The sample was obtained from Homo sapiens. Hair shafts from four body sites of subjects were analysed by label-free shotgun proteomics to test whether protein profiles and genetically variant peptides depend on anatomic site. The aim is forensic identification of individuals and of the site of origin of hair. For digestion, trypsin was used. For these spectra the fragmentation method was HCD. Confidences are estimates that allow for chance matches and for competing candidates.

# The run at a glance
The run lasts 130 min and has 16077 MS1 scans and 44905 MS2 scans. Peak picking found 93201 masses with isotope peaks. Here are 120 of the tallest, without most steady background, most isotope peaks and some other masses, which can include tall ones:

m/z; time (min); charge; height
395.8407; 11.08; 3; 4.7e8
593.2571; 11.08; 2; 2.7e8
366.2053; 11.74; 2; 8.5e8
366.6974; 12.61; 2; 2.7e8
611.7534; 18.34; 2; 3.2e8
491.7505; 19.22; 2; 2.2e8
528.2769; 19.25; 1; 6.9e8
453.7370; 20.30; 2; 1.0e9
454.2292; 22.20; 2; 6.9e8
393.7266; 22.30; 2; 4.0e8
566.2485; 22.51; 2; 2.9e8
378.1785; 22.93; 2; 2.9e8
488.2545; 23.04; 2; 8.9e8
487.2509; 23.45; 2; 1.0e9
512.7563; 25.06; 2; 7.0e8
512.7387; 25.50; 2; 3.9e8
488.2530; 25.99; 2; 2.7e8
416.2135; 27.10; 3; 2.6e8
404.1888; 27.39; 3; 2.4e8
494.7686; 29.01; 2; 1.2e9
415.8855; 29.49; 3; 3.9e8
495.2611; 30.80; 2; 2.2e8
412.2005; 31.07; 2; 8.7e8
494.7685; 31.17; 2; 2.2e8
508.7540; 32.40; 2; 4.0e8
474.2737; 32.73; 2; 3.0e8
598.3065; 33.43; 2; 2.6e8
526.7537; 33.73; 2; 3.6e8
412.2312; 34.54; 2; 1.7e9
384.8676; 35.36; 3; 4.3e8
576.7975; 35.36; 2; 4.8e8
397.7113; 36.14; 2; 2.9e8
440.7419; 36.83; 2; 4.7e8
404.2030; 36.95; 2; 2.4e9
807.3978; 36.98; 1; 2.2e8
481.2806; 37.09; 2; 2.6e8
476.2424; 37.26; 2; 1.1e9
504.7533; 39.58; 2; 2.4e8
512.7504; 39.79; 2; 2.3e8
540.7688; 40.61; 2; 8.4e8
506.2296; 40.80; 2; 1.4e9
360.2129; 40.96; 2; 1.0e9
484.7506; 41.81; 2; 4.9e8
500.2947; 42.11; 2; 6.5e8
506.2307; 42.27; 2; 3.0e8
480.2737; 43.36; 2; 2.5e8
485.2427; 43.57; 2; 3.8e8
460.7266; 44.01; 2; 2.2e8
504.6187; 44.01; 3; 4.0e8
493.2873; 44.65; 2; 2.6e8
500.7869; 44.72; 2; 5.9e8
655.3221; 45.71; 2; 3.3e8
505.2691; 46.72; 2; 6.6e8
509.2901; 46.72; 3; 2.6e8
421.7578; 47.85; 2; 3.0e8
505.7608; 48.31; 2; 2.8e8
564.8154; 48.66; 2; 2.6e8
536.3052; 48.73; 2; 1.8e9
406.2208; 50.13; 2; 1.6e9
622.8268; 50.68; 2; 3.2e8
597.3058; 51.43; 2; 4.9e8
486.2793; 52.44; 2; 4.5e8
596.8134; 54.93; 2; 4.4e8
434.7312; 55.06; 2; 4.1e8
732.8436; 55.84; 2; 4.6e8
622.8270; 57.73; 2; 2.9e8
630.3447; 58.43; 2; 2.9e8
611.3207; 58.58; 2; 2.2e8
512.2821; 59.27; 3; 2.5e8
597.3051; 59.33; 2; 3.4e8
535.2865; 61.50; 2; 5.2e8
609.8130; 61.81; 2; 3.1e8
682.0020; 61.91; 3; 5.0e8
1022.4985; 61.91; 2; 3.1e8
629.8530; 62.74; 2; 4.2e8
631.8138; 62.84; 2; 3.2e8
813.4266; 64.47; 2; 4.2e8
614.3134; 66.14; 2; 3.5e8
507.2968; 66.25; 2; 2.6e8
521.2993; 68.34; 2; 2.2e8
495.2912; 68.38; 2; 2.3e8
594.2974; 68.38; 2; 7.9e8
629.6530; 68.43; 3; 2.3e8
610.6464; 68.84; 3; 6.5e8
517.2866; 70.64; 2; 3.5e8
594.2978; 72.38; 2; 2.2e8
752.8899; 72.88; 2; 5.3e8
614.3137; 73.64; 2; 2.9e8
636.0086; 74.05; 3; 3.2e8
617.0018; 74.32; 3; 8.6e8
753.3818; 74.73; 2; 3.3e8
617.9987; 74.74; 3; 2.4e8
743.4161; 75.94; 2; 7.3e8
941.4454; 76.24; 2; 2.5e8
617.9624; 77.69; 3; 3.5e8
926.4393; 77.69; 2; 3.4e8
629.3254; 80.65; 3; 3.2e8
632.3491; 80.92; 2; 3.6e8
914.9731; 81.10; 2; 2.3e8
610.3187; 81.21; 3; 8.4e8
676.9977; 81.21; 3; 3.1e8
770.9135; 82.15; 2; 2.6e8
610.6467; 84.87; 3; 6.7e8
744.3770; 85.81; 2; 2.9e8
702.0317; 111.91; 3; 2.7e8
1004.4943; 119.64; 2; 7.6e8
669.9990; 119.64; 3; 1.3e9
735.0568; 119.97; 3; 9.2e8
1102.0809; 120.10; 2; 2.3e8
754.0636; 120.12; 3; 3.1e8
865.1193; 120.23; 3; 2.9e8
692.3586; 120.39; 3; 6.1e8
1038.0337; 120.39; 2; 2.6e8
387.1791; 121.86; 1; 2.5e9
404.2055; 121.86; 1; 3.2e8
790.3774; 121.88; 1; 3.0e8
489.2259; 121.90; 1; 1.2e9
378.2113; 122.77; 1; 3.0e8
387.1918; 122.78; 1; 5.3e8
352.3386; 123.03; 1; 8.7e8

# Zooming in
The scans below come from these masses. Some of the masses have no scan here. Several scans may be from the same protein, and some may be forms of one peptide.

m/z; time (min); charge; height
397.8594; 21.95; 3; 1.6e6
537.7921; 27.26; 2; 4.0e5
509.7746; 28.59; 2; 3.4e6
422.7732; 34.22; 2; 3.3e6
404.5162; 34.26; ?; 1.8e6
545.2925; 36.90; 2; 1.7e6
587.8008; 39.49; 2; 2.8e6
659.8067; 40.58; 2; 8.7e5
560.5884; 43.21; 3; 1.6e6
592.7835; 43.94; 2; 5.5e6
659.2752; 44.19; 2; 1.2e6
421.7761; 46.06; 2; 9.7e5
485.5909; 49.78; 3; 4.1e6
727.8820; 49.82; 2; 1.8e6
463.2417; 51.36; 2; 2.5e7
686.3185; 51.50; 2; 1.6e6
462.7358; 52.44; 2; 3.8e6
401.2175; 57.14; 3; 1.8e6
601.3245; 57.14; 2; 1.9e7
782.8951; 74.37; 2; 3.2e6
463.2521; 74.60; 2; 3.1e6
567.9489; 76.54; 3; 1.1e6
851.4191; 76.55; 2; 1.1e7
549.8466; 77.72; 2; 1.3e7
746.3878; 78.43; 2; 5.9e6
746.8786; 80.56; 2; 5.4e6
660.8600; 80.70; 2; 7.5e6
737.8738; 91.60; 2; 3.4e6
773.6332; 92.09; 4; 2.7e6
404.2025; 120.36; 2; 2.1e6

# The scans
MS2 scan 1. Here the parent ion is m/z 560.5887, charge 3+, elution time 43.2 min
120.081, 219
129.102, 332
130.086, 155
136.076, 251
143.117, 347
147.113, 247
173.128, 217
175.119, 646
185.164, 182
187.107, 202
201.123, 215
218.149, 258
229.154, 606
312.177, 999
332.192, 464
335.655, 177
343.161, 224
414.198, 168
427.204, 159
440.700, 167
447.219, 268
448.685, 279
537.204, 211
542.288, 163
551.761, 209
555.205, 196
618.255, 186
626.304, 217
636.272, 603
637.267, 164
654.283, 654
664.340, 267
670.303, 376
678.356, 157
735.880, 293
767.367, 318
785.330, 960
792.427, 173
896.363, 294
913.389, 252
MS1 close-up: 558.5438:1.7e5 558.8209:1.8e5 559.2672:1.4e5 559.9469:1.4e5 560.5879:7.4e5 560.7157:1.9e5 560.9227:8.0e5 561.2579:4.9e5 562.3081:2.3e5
Proposed peptides:
  ESHGGSVLQDGWDHR, very strong
Source protein: Lysozyme g-like protein 2 (LYG2, Q86SG7)
Annotation:
175.119: y1
312.177: y2
427.204: y3
670.303: y5
335.655: y5(2+)
785.330: y6
913.389: y7
654.283: b7
767.367: b8
896.363: y7-NH3
448.685: y7-NH3(2+)
537.204: b6-H2O
636.272: b7-H2O
187.107: SV internal
414.198: LQDG internal

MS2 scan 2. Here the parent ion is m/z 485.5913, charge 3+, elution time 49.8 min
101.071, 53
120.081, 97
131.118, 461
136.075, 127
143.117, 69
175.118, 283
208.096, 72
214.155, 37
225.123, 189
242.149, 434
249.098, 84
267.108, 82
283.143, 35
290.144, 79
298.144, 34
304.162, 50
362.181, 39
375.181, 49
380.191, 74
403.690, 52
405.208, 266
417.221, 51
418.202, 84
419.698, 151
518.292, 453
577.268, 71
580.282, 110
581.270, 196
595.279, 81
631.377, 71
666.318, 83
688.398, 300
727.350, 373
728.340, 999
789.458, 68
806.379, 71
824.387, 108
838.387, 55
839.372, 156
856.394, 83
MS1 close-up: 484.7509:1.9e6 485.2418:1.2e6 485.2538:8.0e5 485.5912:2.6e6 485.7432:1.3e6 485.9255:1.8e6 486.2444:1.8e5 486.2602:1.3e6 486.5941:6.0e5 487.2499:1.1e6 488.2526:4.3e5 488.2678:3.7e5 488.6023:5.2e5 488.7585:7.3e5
Proposed peptides:
  EHLSQATGILTER, very strong
Source protein: Lysozyme g-like protein 2 (LYG2, Q86SG7)
Annotation:
175.118: y1
304.162: y2
405.208: y3
518.292: y4
631.377: y5
688.398: y6
267.108: b2
380.191: b3
595.279: b5
298.144: b5(2+)
666.318: b6
824.387: b8
249.098: b2-H2O
362.181: b3-H2O
577.268: b5-H2O
375.181: b7-H2O(2+)
806.379: b8-H2O
403.690: b8-H2O(2+)
101.071: Imm-Q

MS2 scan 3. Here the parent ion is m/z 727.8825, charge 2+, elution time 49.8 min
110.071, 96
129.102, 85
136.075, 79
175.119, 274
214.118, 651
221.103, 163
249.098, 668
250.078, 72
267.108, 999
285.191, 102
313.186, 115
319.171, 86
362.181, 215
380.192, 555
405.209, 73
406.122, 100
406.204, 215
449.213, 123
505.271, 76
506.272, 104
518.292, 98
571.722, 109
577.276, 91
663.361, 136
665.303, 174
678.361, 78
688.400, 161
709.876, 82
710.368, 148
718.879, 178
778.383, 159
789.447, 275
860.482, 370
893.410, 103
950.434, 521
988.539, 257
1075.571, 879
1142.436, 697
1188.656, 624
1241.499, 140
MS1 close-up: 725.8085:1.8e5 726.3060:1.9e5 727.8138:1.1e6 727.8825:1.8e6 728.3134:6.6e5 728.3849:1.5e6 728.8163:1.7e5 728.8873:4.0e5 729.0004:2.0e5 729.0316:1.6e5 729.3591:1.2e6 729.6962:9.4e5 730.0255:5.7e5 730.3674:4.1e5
Same neutral mass as scan 2, in a different charge state and at about the same time. The peaks in common include that scan's b2, b3, y1, y3, y4 and y6.
Proposed peptides:
  EHLSQATGILTER, very strong
Source protein: Lysozyme g-like protein 2 (LYG2, Q86SG7)
Annotation:
175.119: y1
405.209: y3
518.292: y4
688.400: y6
789.447: y7
860.482: y8
988.539: y9
1075.571: y10
1188.656: y11
663.361: y12(2+)
267.108: b2
380.192: b3
249.098: b2-H2O
362.181: b3-H2O
449.213: b4-H2O
577.276: b5-H2O
718.879: precursor-H2O(2+)
110.071: Imm-H

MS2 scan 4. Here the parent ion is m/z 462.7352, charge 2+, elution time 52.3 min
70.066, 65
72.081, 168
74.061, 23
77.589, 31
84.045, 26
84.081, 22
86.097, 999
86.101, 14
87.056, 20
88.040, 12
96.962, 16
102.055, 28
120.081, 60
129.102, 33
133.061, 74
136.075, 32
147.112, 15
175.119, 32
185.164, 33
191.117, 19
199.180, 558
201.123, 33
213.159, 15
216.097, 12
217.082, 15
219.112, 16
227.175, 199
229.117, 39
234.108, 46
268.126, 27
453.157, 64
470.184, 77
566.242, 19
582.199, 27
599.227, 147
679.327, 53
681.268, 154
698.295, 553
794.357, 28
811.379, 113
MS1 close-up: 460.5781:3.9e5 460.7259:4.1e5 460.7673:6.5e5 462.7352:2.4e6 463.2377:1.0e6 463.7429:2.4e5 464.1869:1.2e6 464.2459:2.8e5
Proposed peptides: no confident match

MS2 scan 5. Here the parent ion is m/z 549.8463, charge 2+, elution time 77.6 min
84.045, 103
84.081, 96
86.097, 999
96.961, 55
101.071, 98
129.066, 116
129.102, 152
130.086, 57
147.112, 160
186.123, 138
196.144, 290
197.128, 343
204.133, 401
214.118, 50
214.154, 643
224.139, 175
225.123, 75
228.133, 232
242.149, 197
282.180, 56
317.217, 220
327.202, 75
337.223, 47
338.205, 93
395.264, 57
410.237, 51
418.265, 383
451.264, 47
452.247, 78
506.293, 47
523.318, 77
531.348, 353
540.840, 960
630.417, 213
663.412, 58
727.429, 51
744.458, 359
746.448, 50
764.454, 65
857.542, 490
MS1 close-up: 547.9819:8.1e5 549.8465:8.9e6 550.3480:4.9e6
Proposed peptides:
  QILNVLTLGK, very strong
Source protein: Keratin, type I cytoskeletal 39 (KRT39, Q6A163) (or a close relative)
Annotation:
147.112: y1
204.133: y2
317.217: y3
418.265: y4
531.348: y5
630.417: y6
744.458: y7
857.542: y8
242.149: b2
129.102: y1-H2O
130.086: y1-NH3
186.123: y2-H2O
727.429: y7-NH3
224.139: b2-H2O
225.123: b2-NH3
337.223: b3-H2O
338.205: b3-NH3
451.264: b4-H2O
452.247: b4-NH3
663.412: b6-H2O
101.071: a1
214.154: a2
540.840: precursor-H2O(2+)
214.118: NV internal
228.133: LN internal
327.202: LNV internal
84.045: Imm-Q-NH3
84.081: Imm-K-NH3
86.097: Imm-L/I

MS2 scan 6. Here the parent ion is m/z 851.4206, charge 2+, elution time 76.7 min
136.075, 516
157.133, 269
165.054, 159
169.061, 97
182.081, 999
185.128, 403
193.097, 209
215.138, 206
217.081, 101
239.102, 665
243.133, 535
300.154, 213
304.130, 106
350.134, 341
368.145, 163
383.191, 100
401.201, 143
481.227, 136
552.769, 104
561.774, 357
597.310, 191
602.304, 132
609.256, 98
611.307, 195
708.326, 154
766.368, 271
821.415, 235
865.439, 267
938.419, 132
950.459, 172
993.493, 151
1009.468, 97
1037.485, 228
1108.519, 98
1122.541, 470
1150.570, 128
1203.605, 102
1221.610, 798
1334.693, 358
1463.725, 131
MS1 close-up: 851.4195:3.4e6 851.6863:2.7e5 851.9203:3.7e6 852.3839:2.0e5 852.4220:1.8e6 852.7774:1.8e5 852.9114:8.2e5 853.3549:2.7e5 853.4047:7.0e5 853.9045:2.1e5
Proposed peptides:
  LASELDHVQEVLEGY, very strong
Annotation:
182.081: y1
239.102: y2
368.145: y3
481.227: y4
185.128: b2
401.201: b4
766.368: b7
865.439: b8
993.493: b9
1122.541: b10
561.774: b10(2+)
1221.610: b11
611.307: b11(2+)
1334.693: b12
1463.725: b13
350.134: y3-H2O
383.191: b4-H2O
552.769: b10-H2O(2+)
1203.605: b11-H2O
602.304: b11-H2O(2+)
157.133: a2
215.138: EL-CO internal
217.081: SE internal
243.133: EL internal
300.154: LEG internal
136.075: Imm-Y

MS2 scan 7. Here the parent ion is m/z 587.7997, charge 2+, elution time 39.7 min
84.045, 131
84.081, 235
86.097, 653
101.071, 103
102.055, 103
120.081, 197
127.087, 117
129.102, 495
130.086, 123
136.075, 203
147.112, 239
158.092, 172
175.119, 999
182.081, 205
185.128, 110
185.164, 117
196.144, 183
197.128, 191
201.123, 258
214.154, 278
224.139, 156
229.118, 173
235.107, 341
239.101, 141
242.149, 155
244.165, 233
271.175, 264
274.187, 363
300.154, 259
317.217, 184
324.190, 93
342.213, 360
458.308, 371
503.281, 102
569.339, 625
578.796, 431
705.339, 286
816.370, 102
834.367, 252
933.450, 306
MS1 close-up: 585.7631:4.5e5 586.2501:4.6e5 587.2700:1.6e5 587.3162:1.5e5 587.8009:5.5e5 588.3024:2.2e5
Proposed peptides:
  QLVESDAN(deam)GLK, very strong
Source protein: Keratin, type I cytoskeletal 39 (KRT39, Q6A163) (or a close relative)
Annotation:
147.112: y1
317.217: y3
503.281: y5
705.339: y7
933.450: y9
242.149: b2
129.102: y1-H2O
130.086: y1-NH3
816.370: y8-H2O
224.139: b2-H2O
324.190: b3-NH3
101.071: a1
214.154: a2
578.796: precursor-H2O(2+)
84.045: Imm-E-H2O
84.081: Imm-K-NH3
86.097: Imm-L/I
102.055: Imm-E

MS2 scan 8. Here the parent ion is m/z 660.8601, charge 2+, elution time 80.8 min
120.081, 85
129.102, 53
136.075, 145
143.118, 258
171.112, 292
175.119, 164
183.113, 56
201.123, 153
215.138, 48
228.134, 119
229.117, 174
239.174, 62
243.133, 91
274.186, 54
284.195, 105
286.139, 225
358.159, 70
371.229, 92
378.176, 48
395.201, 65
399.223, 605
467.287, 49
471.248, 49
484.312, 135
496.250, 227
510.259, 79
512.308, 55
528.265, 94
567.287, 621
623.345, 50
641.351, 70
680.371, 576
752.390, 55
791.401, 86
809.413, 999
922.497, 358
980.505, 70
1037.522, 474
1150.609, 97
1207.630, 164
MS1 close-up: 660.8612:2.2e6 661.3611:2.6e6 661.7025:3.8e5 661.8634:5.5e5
Proposed peptides: none found

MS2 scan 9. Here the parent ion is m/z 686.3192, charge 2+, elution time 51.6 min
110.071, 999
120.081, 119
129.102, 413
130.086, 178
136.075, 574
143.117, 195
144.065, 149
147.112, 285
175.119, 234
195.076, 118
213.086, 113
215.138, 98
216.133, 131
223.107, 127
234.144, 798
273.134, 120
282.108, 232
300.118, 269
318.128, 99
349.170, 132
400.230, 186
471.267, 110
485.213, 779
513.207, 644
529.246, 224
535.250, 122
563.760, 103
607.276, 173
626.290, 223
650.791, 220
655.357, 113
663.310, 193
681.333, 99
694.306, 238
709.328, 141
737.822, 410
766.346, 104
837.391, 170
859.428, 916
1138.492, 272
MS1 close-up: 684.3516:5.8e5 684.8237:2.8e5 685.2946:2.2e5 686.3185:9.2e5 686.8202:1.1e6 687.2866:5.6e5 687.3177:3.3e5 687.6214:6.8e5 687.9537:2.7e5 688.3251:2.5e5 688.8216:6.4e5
Proposed peptides:
  (pyro)-QTYHPVGAWDSK, very strong
Source protein: Lysozyme g-like protein 2 (LYG2, Q86SG7)
Annotation:
147.112: y1
234.144: y2
349.170: y3
535.250: y4
663.310: y6
859.428: y8
213.086: b2
513.207: b4
709.328: b6
766.346: b7
837.391: b8
1138.492: b10
129.102: y1-H2O
130.086: y1-NH3
216.133: y2-H2O
195.076: b2-H2O
485.213: a4
681.333: a6
626.290: PVGAWD internal
110.071: Imm-H
136.075: Imm-Y

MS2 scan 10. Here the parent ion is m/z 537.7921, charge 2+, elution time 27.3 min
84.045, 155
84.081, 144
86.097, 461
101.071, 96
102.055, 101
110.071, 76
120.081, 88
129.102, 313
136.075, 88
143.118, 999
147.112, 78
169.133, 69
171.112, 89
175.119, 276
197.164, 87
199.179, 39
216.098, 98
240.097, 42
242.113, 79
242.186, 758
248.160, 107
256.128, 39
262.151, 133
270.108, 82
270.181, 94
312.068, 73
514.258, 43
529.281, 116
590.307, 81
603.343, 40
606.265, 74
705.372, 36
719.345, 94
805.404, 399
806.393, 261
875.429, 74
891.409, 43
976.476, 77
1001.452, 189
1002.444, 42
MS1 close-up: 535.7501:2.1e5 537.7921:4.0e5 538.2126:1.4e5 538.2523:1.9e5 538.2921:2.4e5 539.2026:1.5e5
Proposed peptides:
  (cam)-LVSQIDNTK, strong
Source protein: Keratin, type I cytoskeletal 39 (KRT39, Q6A163) (or a close relative)
Annotation:
147.112: y1
248.160: y2
590.307: y5
805.404: y7
171.112: b1
270.181: b2
129.102: y1-H2O
143.118: a1
242.186: a2
529.281: precursor-NH3(2+)
216.098: SQ internal
84.045: Imm-Q-NH3
84.081: Imm-K-NH3
86.097: Imm-L/I
101.071: Imm-Q

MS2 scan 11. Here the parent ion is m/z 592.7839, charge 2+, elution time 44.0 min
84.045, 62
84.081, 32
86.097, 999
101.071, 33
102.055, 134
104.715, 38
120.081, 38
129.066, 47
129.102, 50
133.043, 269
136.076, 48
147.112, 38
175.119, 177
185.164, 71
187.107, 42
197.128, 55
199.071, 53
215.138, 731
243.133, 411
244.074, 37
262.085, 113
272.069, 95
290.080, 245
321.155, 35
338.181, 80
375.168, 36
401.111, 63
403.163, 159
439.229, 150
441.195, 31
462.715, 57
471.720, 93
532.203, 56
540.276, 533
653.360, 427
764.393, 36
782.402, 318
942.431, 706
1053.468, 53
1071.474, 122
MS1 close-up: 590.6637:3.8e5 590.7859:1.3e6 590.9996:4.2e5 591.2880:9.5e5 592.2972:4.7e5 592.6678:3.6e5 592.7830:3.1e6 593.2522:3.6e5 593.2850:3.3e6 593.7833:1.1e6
Proposed peptides:
  LEC(cam)EITTYR, very strong
Source protein: Keratin, type I cytoskeletal 39 (KRT39, Q6A163) (or a close relative)
Annotation:
175.119: y1
338.181: y2
439.229: y3
540.276: y4
653.360: y5
782.402: y6
942.431: y7
471.720: y7(2+)
1071.474: y8
243.133: b2
403.163: b3
532.203: b4
321.155: y2-NH3
764.393: y6-H2O
462.715: y7-H2O(2+)
1053.468: y8-H2O
215.138: a2
375.168: a3
262.085: EC(cam)-CO internal
272.069: EC(cam)-H2O internal
290.080: EC(cam) internal
84.045: Imm-E-H2O
86.097: Imm-L/I
102.055: Imm-E
133.043: Imm-C(cam)
136.076: Imm-Y

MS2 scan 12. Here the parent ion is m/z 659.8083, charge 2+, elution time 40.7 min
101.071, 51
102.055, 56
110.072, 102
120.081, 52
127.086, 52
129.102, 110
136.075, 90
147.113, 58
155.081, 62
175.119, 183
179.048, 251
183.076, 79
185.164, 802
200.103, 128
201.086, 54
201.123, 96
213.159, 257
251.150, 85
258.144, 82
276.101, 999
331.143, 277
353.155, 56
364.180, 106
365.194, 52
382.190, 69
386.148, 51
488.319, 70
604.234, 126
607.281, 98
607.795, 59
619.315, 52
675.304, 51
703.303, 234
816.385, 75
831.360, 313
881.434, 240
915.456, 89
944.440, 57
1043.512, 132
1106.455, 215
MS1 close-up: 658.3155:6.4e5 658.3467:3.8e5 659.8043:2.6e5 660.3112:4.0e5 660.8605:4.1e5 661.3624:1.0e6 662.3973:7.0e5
Proposed peptides:
  VISSYEHVQPC(cam), very strong
Source protein: Keratin, type I cytoskeletal 39 (KRT39, Q6A163) (or a close relative)
Annotation:
179.048: y1
276.101: y2
1106.455: y9
213.159: b2
816.385: b7
915.456: b8
1043.512: b9
386.148: y3-H2O
185.164: a2
201.123: IS internal
365.194: HVQ internal
101.071: Imm-Q
102.055: Imm-E
110.072: Imm-H
136.075: Imm-Y

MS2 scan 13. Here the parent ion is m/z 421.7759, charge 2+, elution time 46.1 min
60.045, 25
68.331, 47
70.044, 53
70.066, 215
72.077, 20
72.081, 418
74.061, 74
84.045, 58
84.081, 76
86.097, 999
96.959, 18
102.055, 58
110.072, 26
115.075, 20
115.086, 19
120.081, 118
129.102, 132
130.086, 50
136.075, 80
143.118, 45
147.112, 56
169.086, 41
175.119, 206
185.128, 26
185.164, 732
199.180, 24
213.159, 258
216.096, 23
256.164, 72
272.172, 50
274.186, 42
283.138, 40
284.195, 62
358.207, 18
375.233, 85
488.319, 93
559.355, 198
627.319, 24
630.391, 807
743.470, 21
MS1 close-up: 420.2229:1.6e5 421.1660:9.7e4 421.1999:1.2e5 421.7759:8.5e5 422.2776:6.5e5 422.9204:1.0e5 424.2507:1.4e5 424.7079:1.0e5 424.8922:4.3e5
Proposed peptides:
  VIAAIISR, very strong
Source protein: Lysozyme g-like protein 2 (LYG2, Q86SG7)
Annotation:
175.119: y1
375.233: y3
488.319: y4
559.355: y5
630.391: y6
743.470: y7
213.159: b2
284.195: b3
358.207: y3-NH3
185.164: a2
185.128: IA internal
256.164: IAA internal
60.045: Imm-S
72.081: Imm-V
86.097: Imm-L/I

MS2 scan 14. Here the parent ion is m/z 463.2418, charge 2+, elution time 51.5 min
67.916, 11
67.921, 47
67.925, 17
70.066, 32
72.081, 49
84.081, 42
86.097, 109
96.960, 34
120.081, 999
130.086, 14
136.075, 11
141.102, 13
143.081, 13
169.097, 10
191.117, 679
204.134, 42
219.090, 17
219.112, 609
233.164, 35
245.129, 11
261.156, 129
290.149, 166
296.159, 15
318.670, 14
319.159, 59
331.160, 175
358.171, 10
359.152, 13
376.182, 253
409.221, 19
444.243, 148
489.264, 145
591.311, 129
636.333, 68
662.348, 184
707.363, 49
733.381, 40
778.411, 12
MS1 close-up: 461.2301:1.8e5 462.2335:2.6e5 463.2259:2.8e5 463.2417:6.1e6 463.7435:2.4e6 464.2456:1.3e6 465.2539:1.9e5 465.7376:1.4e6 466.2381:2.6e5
Proposed peptides:
  FDILFNR(cit), moderate
  FDILFN(deam)R, very weak
Source protein: CWF19-like protein 1 (CWF19L1, Q69YN2)
Annotation (top candidate):
290.149: y2
778.411: y6
376.182: b3
489.264: b4
636.333: b5
358.171: b3-H2O
86.097: Imm-L/I
120.081: Imm-F

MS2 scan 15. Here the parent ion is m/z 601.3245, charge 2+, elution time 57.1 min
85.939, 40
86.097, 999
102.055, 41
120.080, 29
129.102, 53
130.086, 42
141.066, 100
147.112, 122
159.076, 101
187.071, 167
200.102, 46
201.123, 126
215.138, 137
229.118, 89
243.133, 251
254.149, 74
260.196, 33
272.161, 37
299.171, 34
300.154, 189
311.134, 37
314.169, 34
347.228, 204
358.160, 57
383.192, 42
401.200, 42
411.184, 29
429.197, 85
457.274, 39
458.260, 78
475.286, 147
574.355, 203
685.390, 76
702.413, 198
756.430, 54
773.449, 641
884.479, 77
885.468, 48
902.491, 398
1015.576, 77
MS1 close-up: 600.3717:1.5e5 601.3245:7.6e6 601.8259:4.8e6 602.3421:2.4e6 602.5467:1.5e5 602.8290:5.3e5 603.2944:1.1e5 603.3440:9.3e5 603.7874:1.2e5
Proposed peptides:
  ADLEAQVQSLK, very strong
Source protein: Keratin, type I cytoskeletal 39 (KRT39, Q6A163) (or a close relative)
Annotation:
147.112: y1
260.196: y2
347.228: y3
475.286: y4
574.355: y5
702.413: y6
773.449: y7
902.491: y8
1015.576: y9
187.071: b2
300.154: b3
429.197: b4
129.102: y1-H2O
130.086: y1-NH3
457.274: y4-H2O
458.260: y4-NH3
685.390: y6-NH3
756.430: y7-NH3
884.479: y8-H2O
885.468: y8-NH3
411.184: b4-H2O
159.076: a2
272.161: a3
401.200: a4
200.102: AQ internal
201.123: SL internal
215.138: LE-CO internal
229.118: DL internal
243.133: LE internal
299.171: AQV internal
314.169: LEA internal
358.160: DLE internal
86.097: Imm-L/I
102.055: Imm-E

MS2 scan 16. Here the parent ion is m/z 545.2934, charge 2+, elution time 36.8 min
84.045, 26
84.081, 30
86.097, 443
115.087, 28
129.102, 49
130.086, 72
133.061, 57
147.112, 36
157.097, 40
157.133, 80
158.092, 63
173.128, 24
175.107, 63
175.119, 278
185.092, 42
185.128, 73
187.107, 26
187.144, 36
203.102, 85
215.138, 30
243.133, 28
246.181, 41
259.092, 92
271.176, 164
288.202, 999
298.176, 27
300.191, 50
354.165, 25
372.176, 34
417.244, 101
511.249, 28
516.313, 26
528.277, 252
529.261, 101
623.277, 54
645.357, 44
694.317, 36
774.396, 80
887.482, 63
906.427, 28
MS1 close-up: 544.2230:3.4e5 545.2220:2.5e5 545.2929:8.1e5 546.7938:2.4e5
Proposed peptides:
  TTIEELQQK, very strong
Source protein: Keratin, type I cytoskeletal 39 (KRT39, Q6A163) (or a close relative)
Annotation:
147.112: y1
516.313: y4
645.357: y5
774.396: y6
887.482: y7
203.102: b2
129.102: y1-H2O
130.086: y1-NH3
185.092: b2-H2O
298.176: b3-H2O
175.107: a2
354.165: IEE-H2O internal
372.176: IEE internal
84.045: Imm-E-H2O
84.081: Imm-K-NH3
86.097: Imm-L/I

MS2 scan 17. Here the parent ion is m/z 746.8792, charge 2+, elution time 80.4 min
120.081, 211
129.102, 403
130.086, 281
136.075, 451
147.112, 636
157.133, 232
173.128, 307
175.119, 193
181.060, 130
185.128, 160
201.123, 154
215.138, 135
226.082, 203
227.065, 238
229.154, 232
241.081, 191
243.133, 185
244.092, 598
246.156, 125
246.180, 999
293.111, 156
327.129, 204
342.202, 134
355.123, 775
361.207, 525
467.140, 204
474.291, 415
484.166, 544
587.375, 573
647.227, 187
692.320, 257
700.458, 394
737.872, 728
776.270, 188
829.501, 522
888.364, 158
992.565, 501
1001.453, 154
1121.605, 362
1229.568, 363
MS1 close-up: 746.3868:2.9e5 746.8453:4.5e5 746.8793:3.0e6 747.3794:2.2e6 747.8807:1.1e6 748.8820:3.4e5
Proposed peptides:
  QN(deam)QEYEILLDVK, very strong
Source protein: Keratin, type I cytoskeletal 39 (KRT39, Q6A163) (or a close relative)
Annotation:
147.112: y1
246.180: y2
361.207: y3
474.291: y4
587.375: y5
700.458: y6
829.501: y7
992.565: y8
1121.605: y9
244.092: b2
129.102: y1-H2O
130.086: y1-NH3
229.154: y2-NH3
226.082: b2-H2O
227.065: b2-NH3
355.123: b3-NH3
484.166: b4-NH3
647.227: b5-NH3
776.270: b6-NH3
888.364: b7-H2O
1001.453: b8-H2O
1229.568: b10-H2O
737.872: precursor-H2O(2+)
215.138: EI-CO internal
243.133: EI internal
293.111: EY internal
342.202: LLD internal
136.075: Imm-Y

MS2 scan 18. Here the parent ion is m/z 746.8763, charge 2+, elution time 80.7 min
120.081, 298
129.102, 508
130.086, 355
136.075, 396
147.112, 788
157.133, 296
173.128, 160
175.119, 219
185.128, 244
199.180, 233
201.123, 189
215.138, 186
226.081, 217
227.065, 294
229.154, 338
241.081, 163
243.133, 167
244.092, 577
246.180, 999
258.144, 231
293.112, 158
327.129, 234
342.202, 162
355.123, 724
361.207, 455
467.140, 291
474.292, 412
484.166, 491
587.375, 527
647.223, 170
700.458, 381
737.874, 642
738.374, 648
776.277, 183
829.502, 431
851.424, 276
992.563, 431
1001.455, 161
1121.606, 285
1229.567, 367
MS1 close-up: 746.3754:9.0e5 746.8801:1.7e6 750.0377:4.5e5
The same precursor as scan 17 and at about the same time. Recurring here: that scan's y2, y3, y4, y5, y6, y7, y8 and y9.
Proposed peptides:
  QN(deam)QEYEILLDVK, very strong
Source protein: Keratin, type I cytoskeletal 39 (KRT39, Q6A163) (or a close relative)
Annotation:
147.112: y1
246.180: y2
361.207: y3
474.292: y4
587.375: y5
700.458: y6
829.502: y7
992.563: y8
1121.606: y9
244.092: b2
129.102: y1-H2O
130.086: y1-NH3
229.154: y2-NH3
226.081: b2-H2O
227.065: b2-NH3
355.123: b3-NH3
484.166: b4-NH3
647.223: b5-NH3
776.277: b6-NH3
1001.455: b8-H2O
1229.567: b10-H2O
737.874: precursor-H2O(2+)
215.138: EI-CO internal
243.133: EI internal
293.112: EY internal
342.202: LLD internal
136.075: Imm-Y
738.374: precursor-H2O(2+) isotope

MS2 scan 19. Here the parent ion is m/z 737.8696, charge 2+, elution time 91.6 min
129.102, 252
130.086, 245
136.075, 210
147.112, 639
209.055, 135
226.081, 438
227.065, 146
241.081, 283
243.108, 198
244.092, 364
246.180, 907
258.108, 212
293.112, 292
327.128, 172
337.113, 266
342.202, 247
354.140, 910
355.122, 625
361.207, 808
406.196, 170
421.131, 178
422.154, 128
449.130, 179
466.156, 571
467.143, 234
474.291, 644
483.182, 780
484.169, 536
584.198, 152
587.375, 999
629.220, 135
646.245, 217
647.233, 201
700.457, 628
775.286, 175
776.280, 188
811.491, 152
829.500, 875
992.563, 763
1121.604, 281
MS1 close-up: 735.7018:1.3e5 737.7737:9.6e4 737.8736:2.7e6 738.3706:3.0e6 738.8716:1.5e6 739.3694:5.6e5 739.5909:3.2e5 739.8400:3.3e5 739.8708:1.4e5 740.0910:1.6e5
Relative to scan 18, this peptide measures about 18.01 Da lighter. Recurring here: that scan's y2, y3, y4, y5, y6, y7, y8 and y9. Moved by the same mass: scan 18's b2 to 226.081.
Proposed peptides:
  (pyro)-QNQEYEILLDVK, strong
Source protein: Keratin, type I cytoskeletal 39 (KRT39, Q6A163) (or a close relative)
Annotation:
147.112: y1
246.180: y2
361.207: y3
474.291: y4
587.375: y5
700.457: y6
829.500: y7
992.563: y8
1121.604: y9
226.081: b2
354.140: b3
483.182: b4
646.245: b5
775.286: b6
129.102: y1-H2O
130.086: y1-NH3
811.491: y7-H2O
209.055: b2-NH3
337.113: b3-NH3
466.156: b4-NH3
629.220: b5-NH3
243.108: NQ internal
258.108: QE internal
293.112: EY internal
342.202: LLD internal
406.196: YEI internal
422.154: EYE internal
136.075: Imm-Y

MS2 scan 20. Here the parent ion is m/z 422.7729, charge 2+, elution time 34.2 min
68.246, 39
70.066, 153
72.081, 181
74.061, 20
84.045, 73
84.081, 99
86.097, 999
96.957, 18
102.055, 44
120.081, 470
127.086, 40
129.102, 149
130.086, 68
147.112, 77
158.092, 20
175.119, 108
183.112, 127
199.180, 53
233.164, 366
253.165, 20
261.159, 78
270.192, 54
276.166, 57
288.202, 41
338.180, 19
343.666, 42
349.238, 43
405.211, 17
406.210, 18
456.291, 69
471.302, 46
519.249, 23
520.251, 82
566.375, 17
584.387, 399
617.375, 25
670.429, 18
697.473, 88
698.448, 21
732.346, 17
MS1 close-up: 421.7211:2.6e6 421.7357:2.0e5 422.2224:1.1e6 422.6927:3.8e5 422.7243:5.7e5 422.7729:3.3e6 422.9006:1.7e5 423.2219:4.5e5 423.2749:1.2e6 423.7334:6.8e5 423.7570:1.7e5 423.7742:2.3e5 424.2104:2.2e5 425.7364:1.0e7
Proposed peptides:
  FIIRPAK, strong
Source protein: Keratin, type I cytoskeletal 39 (KRT39, Q6A163) (or a close relative)
Annotation:
147.112: y1
471.302: y4
584.387: y5
697.473: y6
349.238: y6(2+)
261.159: b2
129.102: y1-H2O
130.086: y1-NH3
233.164: a2
270.192: IR internal
70.066: Imm-P
84.081: Imm-K-NH3
86.097: Imm-L/I
120.081: Imm-F

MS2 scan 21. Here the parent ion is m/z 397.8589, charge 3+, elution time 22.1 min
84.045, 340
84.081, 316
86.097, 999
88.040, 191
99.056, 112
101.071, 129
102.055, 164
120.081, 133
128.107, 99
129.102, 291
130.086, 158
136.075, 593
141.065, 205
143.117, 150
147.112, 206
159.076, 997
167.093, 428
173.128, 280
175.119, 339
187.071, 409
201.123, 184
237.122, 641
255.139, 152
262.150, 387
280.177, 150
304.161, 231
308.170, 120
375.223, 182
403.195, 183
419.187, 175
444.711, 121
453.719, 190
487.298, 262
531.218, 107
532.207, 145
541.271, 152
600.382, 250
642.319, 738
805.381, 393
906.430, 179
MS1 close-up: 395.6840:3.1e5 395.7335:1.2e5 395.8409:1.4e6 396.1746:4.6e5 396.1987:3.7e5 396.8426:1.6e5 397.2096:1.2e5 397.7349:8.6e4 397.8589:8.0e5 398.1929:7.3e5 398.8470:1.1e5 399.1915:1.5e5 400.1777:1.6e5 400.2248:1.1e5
Proposed peptides:
  DAVTYTEH(cam)AK, weak
  DAVTYTE(cam)HAK, very weak
Source protein: Histone H4 (H4C1, P62805), if the peptide is right
Annotation (top candidate):
147.112: y1
541.271: y4
642.319: y5
805.381: y6
403.195: y6(2+)
906.430: y7
453.719: y7(2+)
187.071: b2
129.102: y1-H2O
130.086: y1-NH3
201.123: y2-NH3
444.711: y7-H2O(2+)
88.040: a1
159.076: a2
84.045: Imm-E-H2O
84.081: Imm-K-NH3
102.055: Imm-E
136.075: Imm-Y

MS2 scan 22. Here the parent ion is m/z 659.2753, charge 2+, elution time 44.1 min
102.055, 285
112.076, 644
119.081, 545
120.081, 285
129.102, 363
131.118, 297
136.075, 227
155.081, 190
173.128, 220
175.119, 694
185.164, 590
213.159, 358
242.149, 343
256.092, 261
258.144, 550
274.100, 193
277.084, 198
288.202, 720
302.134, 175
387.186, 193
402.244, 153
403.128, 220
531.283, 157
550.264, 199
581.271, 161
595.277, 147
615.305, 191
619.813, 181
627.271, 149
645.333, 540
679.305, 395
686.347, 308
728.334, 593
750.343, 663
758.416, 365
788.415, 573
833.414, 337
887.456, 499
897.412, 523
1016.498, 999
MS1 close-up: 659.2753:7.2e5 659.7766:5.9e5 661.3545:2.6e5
Proposed peptides:
  GSEM(ox)FAEM(ox)DLR, very strong
Source protein: Lysozyme g-like protein 2 (LYG2, Q86SG7)
Annotation:
175.119: y1
288.202: y2
550.264: y4
679.305: y5
750.343: y6
897.412: y7
274.100: b3
615.305: y5-CH4SO
686.347: y6-CH4SO
833.414: y7-CH4SO
256.092: b3-H2O
403.128: b4-H2O
627.271: precursor-CH4SO(2+)
102.055: Imm-E
120.081: Imm-F

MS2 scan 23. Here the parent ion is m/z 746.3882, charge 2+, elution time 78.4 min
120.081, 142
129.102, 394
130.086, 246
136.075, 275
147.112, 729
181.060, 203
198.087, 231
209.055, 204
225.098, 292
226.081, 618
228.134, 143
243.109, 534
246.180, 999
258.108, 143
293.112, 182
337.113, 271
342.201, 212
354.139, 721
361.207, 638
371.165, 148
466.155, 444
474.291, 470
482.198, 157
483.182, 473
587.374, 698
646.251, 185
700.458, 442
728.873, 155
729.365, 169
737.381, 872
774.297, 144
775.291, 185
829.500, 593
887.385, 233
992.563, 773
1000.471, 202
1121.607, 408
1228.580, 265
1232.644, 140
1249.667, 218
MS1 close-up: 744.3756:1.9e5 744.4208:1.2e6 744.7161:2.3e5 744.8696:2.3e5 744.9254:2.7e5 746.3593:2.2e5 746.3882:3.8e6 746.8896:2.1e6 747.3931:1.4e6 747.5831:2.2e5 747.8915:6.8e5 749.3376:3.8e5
Relative to scan 18, this peptide measures about 0.98 Da lighter. Recurring here: that scan's y2, y3, y4, y5, y6, y7, y8 and y9. Moved by the same mass: scan 18's b2 to 243.109.
Proposed peptides:
  QNQEYEILLDVK, very strong
Source protein: Keratin, type I cytoskeletal 39 (KRT39, Q6A163) (or a close relative)
Annotation:
147.112: y1
246.180: y2
361.207: y3
474.291: y4
587.374: y5
700.458: y6
829.500: y7
992.563: y8
1121.607: y9
1249.667: y10
243.109: b2
371.165: b3
129.102: y1-H2O
130.086: y1-NH3
1232.644: y10-NH3
225.098: b2-H2O
226.081: b2-NH3
354.139: b3-NH3
482.198: b4-H2O
483.182: b4-NH3
646.251: b5-NH3
774.297: b6-H2O
775.291: b6-NH3
887.385: b7-H2O
1000.471: b8-H2O
1228.580: b10-H2O
737.381: precursor-H2O(2+)
258.108: QE internal
293.112: EY internal
342.201: LLD internal
136.075: Imm-Y

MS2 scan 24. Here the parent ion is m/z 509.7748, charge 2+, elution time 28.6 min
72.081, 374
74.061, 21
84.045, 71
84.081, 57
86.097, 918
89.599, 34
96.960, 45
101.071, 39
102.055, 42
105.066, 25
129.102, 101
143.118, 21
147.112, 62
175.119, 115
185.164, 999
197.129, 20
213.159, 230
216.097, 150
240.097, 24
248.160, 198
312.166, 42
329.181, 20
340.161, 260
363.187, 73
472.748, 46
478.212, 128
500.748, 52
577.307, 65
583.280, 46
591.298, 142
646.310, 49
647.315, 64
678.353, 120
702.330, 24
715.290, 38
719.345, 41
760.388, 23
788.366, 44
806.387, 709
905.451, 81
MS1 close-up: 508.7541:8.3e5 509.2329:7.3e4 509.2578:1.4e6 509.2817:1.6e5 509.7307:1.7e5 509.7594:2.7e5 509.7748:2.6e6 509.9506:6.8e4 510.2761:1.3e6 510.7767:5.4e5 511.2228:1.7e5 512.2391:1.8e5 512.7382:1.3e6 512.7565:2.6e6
Proposed peptides:
  LVSQIDN(deam)TK, very strong
Source protein: Keratin, type I cytoskeletal 39 (KRT39, Q6A163) (or a close relative)
Annotation:
147.112: y1
248.160: y2
363.187: y3
478.212: y4
591.298: y5
806.387: y7
905.451: y8
213.159: b2
129.102: y1-H2O
702.330: y6-NH3
185.164: a2
216.097: SQ internal
329.181: SQI internal
72.081: Imm-V
74.061: Imm-T
84.045: Imm-Q-NH3
84.081: Imm-K-NH3
86.097: Imm-L/I
101.071: Imm-Q

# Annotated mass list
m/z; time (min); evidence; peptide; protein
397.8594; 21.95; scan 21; DAVTYTEH(cam)AK (uncertain); H4C1, if the peptide is right
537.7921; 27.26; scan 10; (cam)-LVSQIDNTK; KRT39 (or a close relative)
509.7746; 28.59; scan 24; LVSQIDN(deam)TK; KRT39 (or a close relative)
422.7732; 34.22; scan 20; FIIRPAK; KRT39 (or a close relative)
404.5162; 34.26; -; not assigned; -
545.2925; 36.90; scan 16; TTIEELQQK; KRT39 (or a close relative)
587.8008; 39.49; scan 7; QLVESDAN(deam)GLK; KRT39 (or a close relative)
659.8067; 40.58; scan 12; VISSYEHVQPC(cam); KRT39 (or a close relative)
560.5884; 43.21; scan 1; ESHGGSVLQDGWDHR; LYG2
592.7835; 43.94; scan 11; LEC(cam)EITTYR; KRT39 (or a close relative)
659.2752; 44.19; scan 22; GSEM(ox)FAEM(ox)DLR; LYG2
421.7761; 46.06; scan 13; VIAAIISR; LYG2
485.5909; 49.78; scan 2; EHLSQATGILTER; LYG2
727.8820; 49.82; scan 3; EHLSQATGILTER; LYG2
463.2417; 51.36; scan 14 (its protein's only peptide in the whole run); FDILFNR(cit) (site uncertain); CWF19L1 (rests on one peptide)
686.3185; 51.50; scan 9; (pyro)-QTYHPVGAWDSK; LYG2
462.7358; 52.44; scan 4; not assigned; -
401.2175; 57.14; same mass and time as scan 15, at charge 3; ADLEAQVQSLK; KRT39 (or a close relative)
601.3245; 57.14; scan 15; ADLEAQVQSLK; KRT39 (or a close relative)
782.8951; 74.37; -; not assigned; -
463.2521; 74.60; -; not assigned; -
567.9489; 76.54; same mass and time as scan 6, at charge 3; LASELDHVQEVLEGY; -
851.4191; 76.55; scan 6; LASELDHVQEVLEGY; -
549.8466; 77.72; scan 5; QILNVLTLGK; KRT39 (or a close relative)
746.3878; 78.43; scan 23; QNQEYEILLDVK; KRT39 (or a close relative)
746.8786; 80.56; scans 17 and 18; QN(deam)QEYEILLDVK; KRT39 (or a close relative)
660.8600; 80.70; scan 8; not assigned; -
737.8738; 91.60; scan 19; (pyro)-QNQEYEILLDVK; KRT39 (or a close relative)
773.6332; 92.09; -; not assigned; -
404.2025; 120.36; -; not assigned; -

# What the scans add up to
- Scans 1, 2, 3, 9, 13 and 22: 5 peptides of Lysozyme g-like protein 2 (LYG2, Q86SG7). These scans cover residues 65-75, 97-119 and 131-155 of its 212 residues.
- Scans 5, 7, 10, 11, 12, 15, 16, 17, 18, 19, 20, 23 and 24: 9 peptides of Keratin, type I cytoskeletal 39 (KRT39, Q6A163). These scans cover residues 148-156, 167-175, 193-224, 375-386, 389-397 and 473-490 of its 491 residues.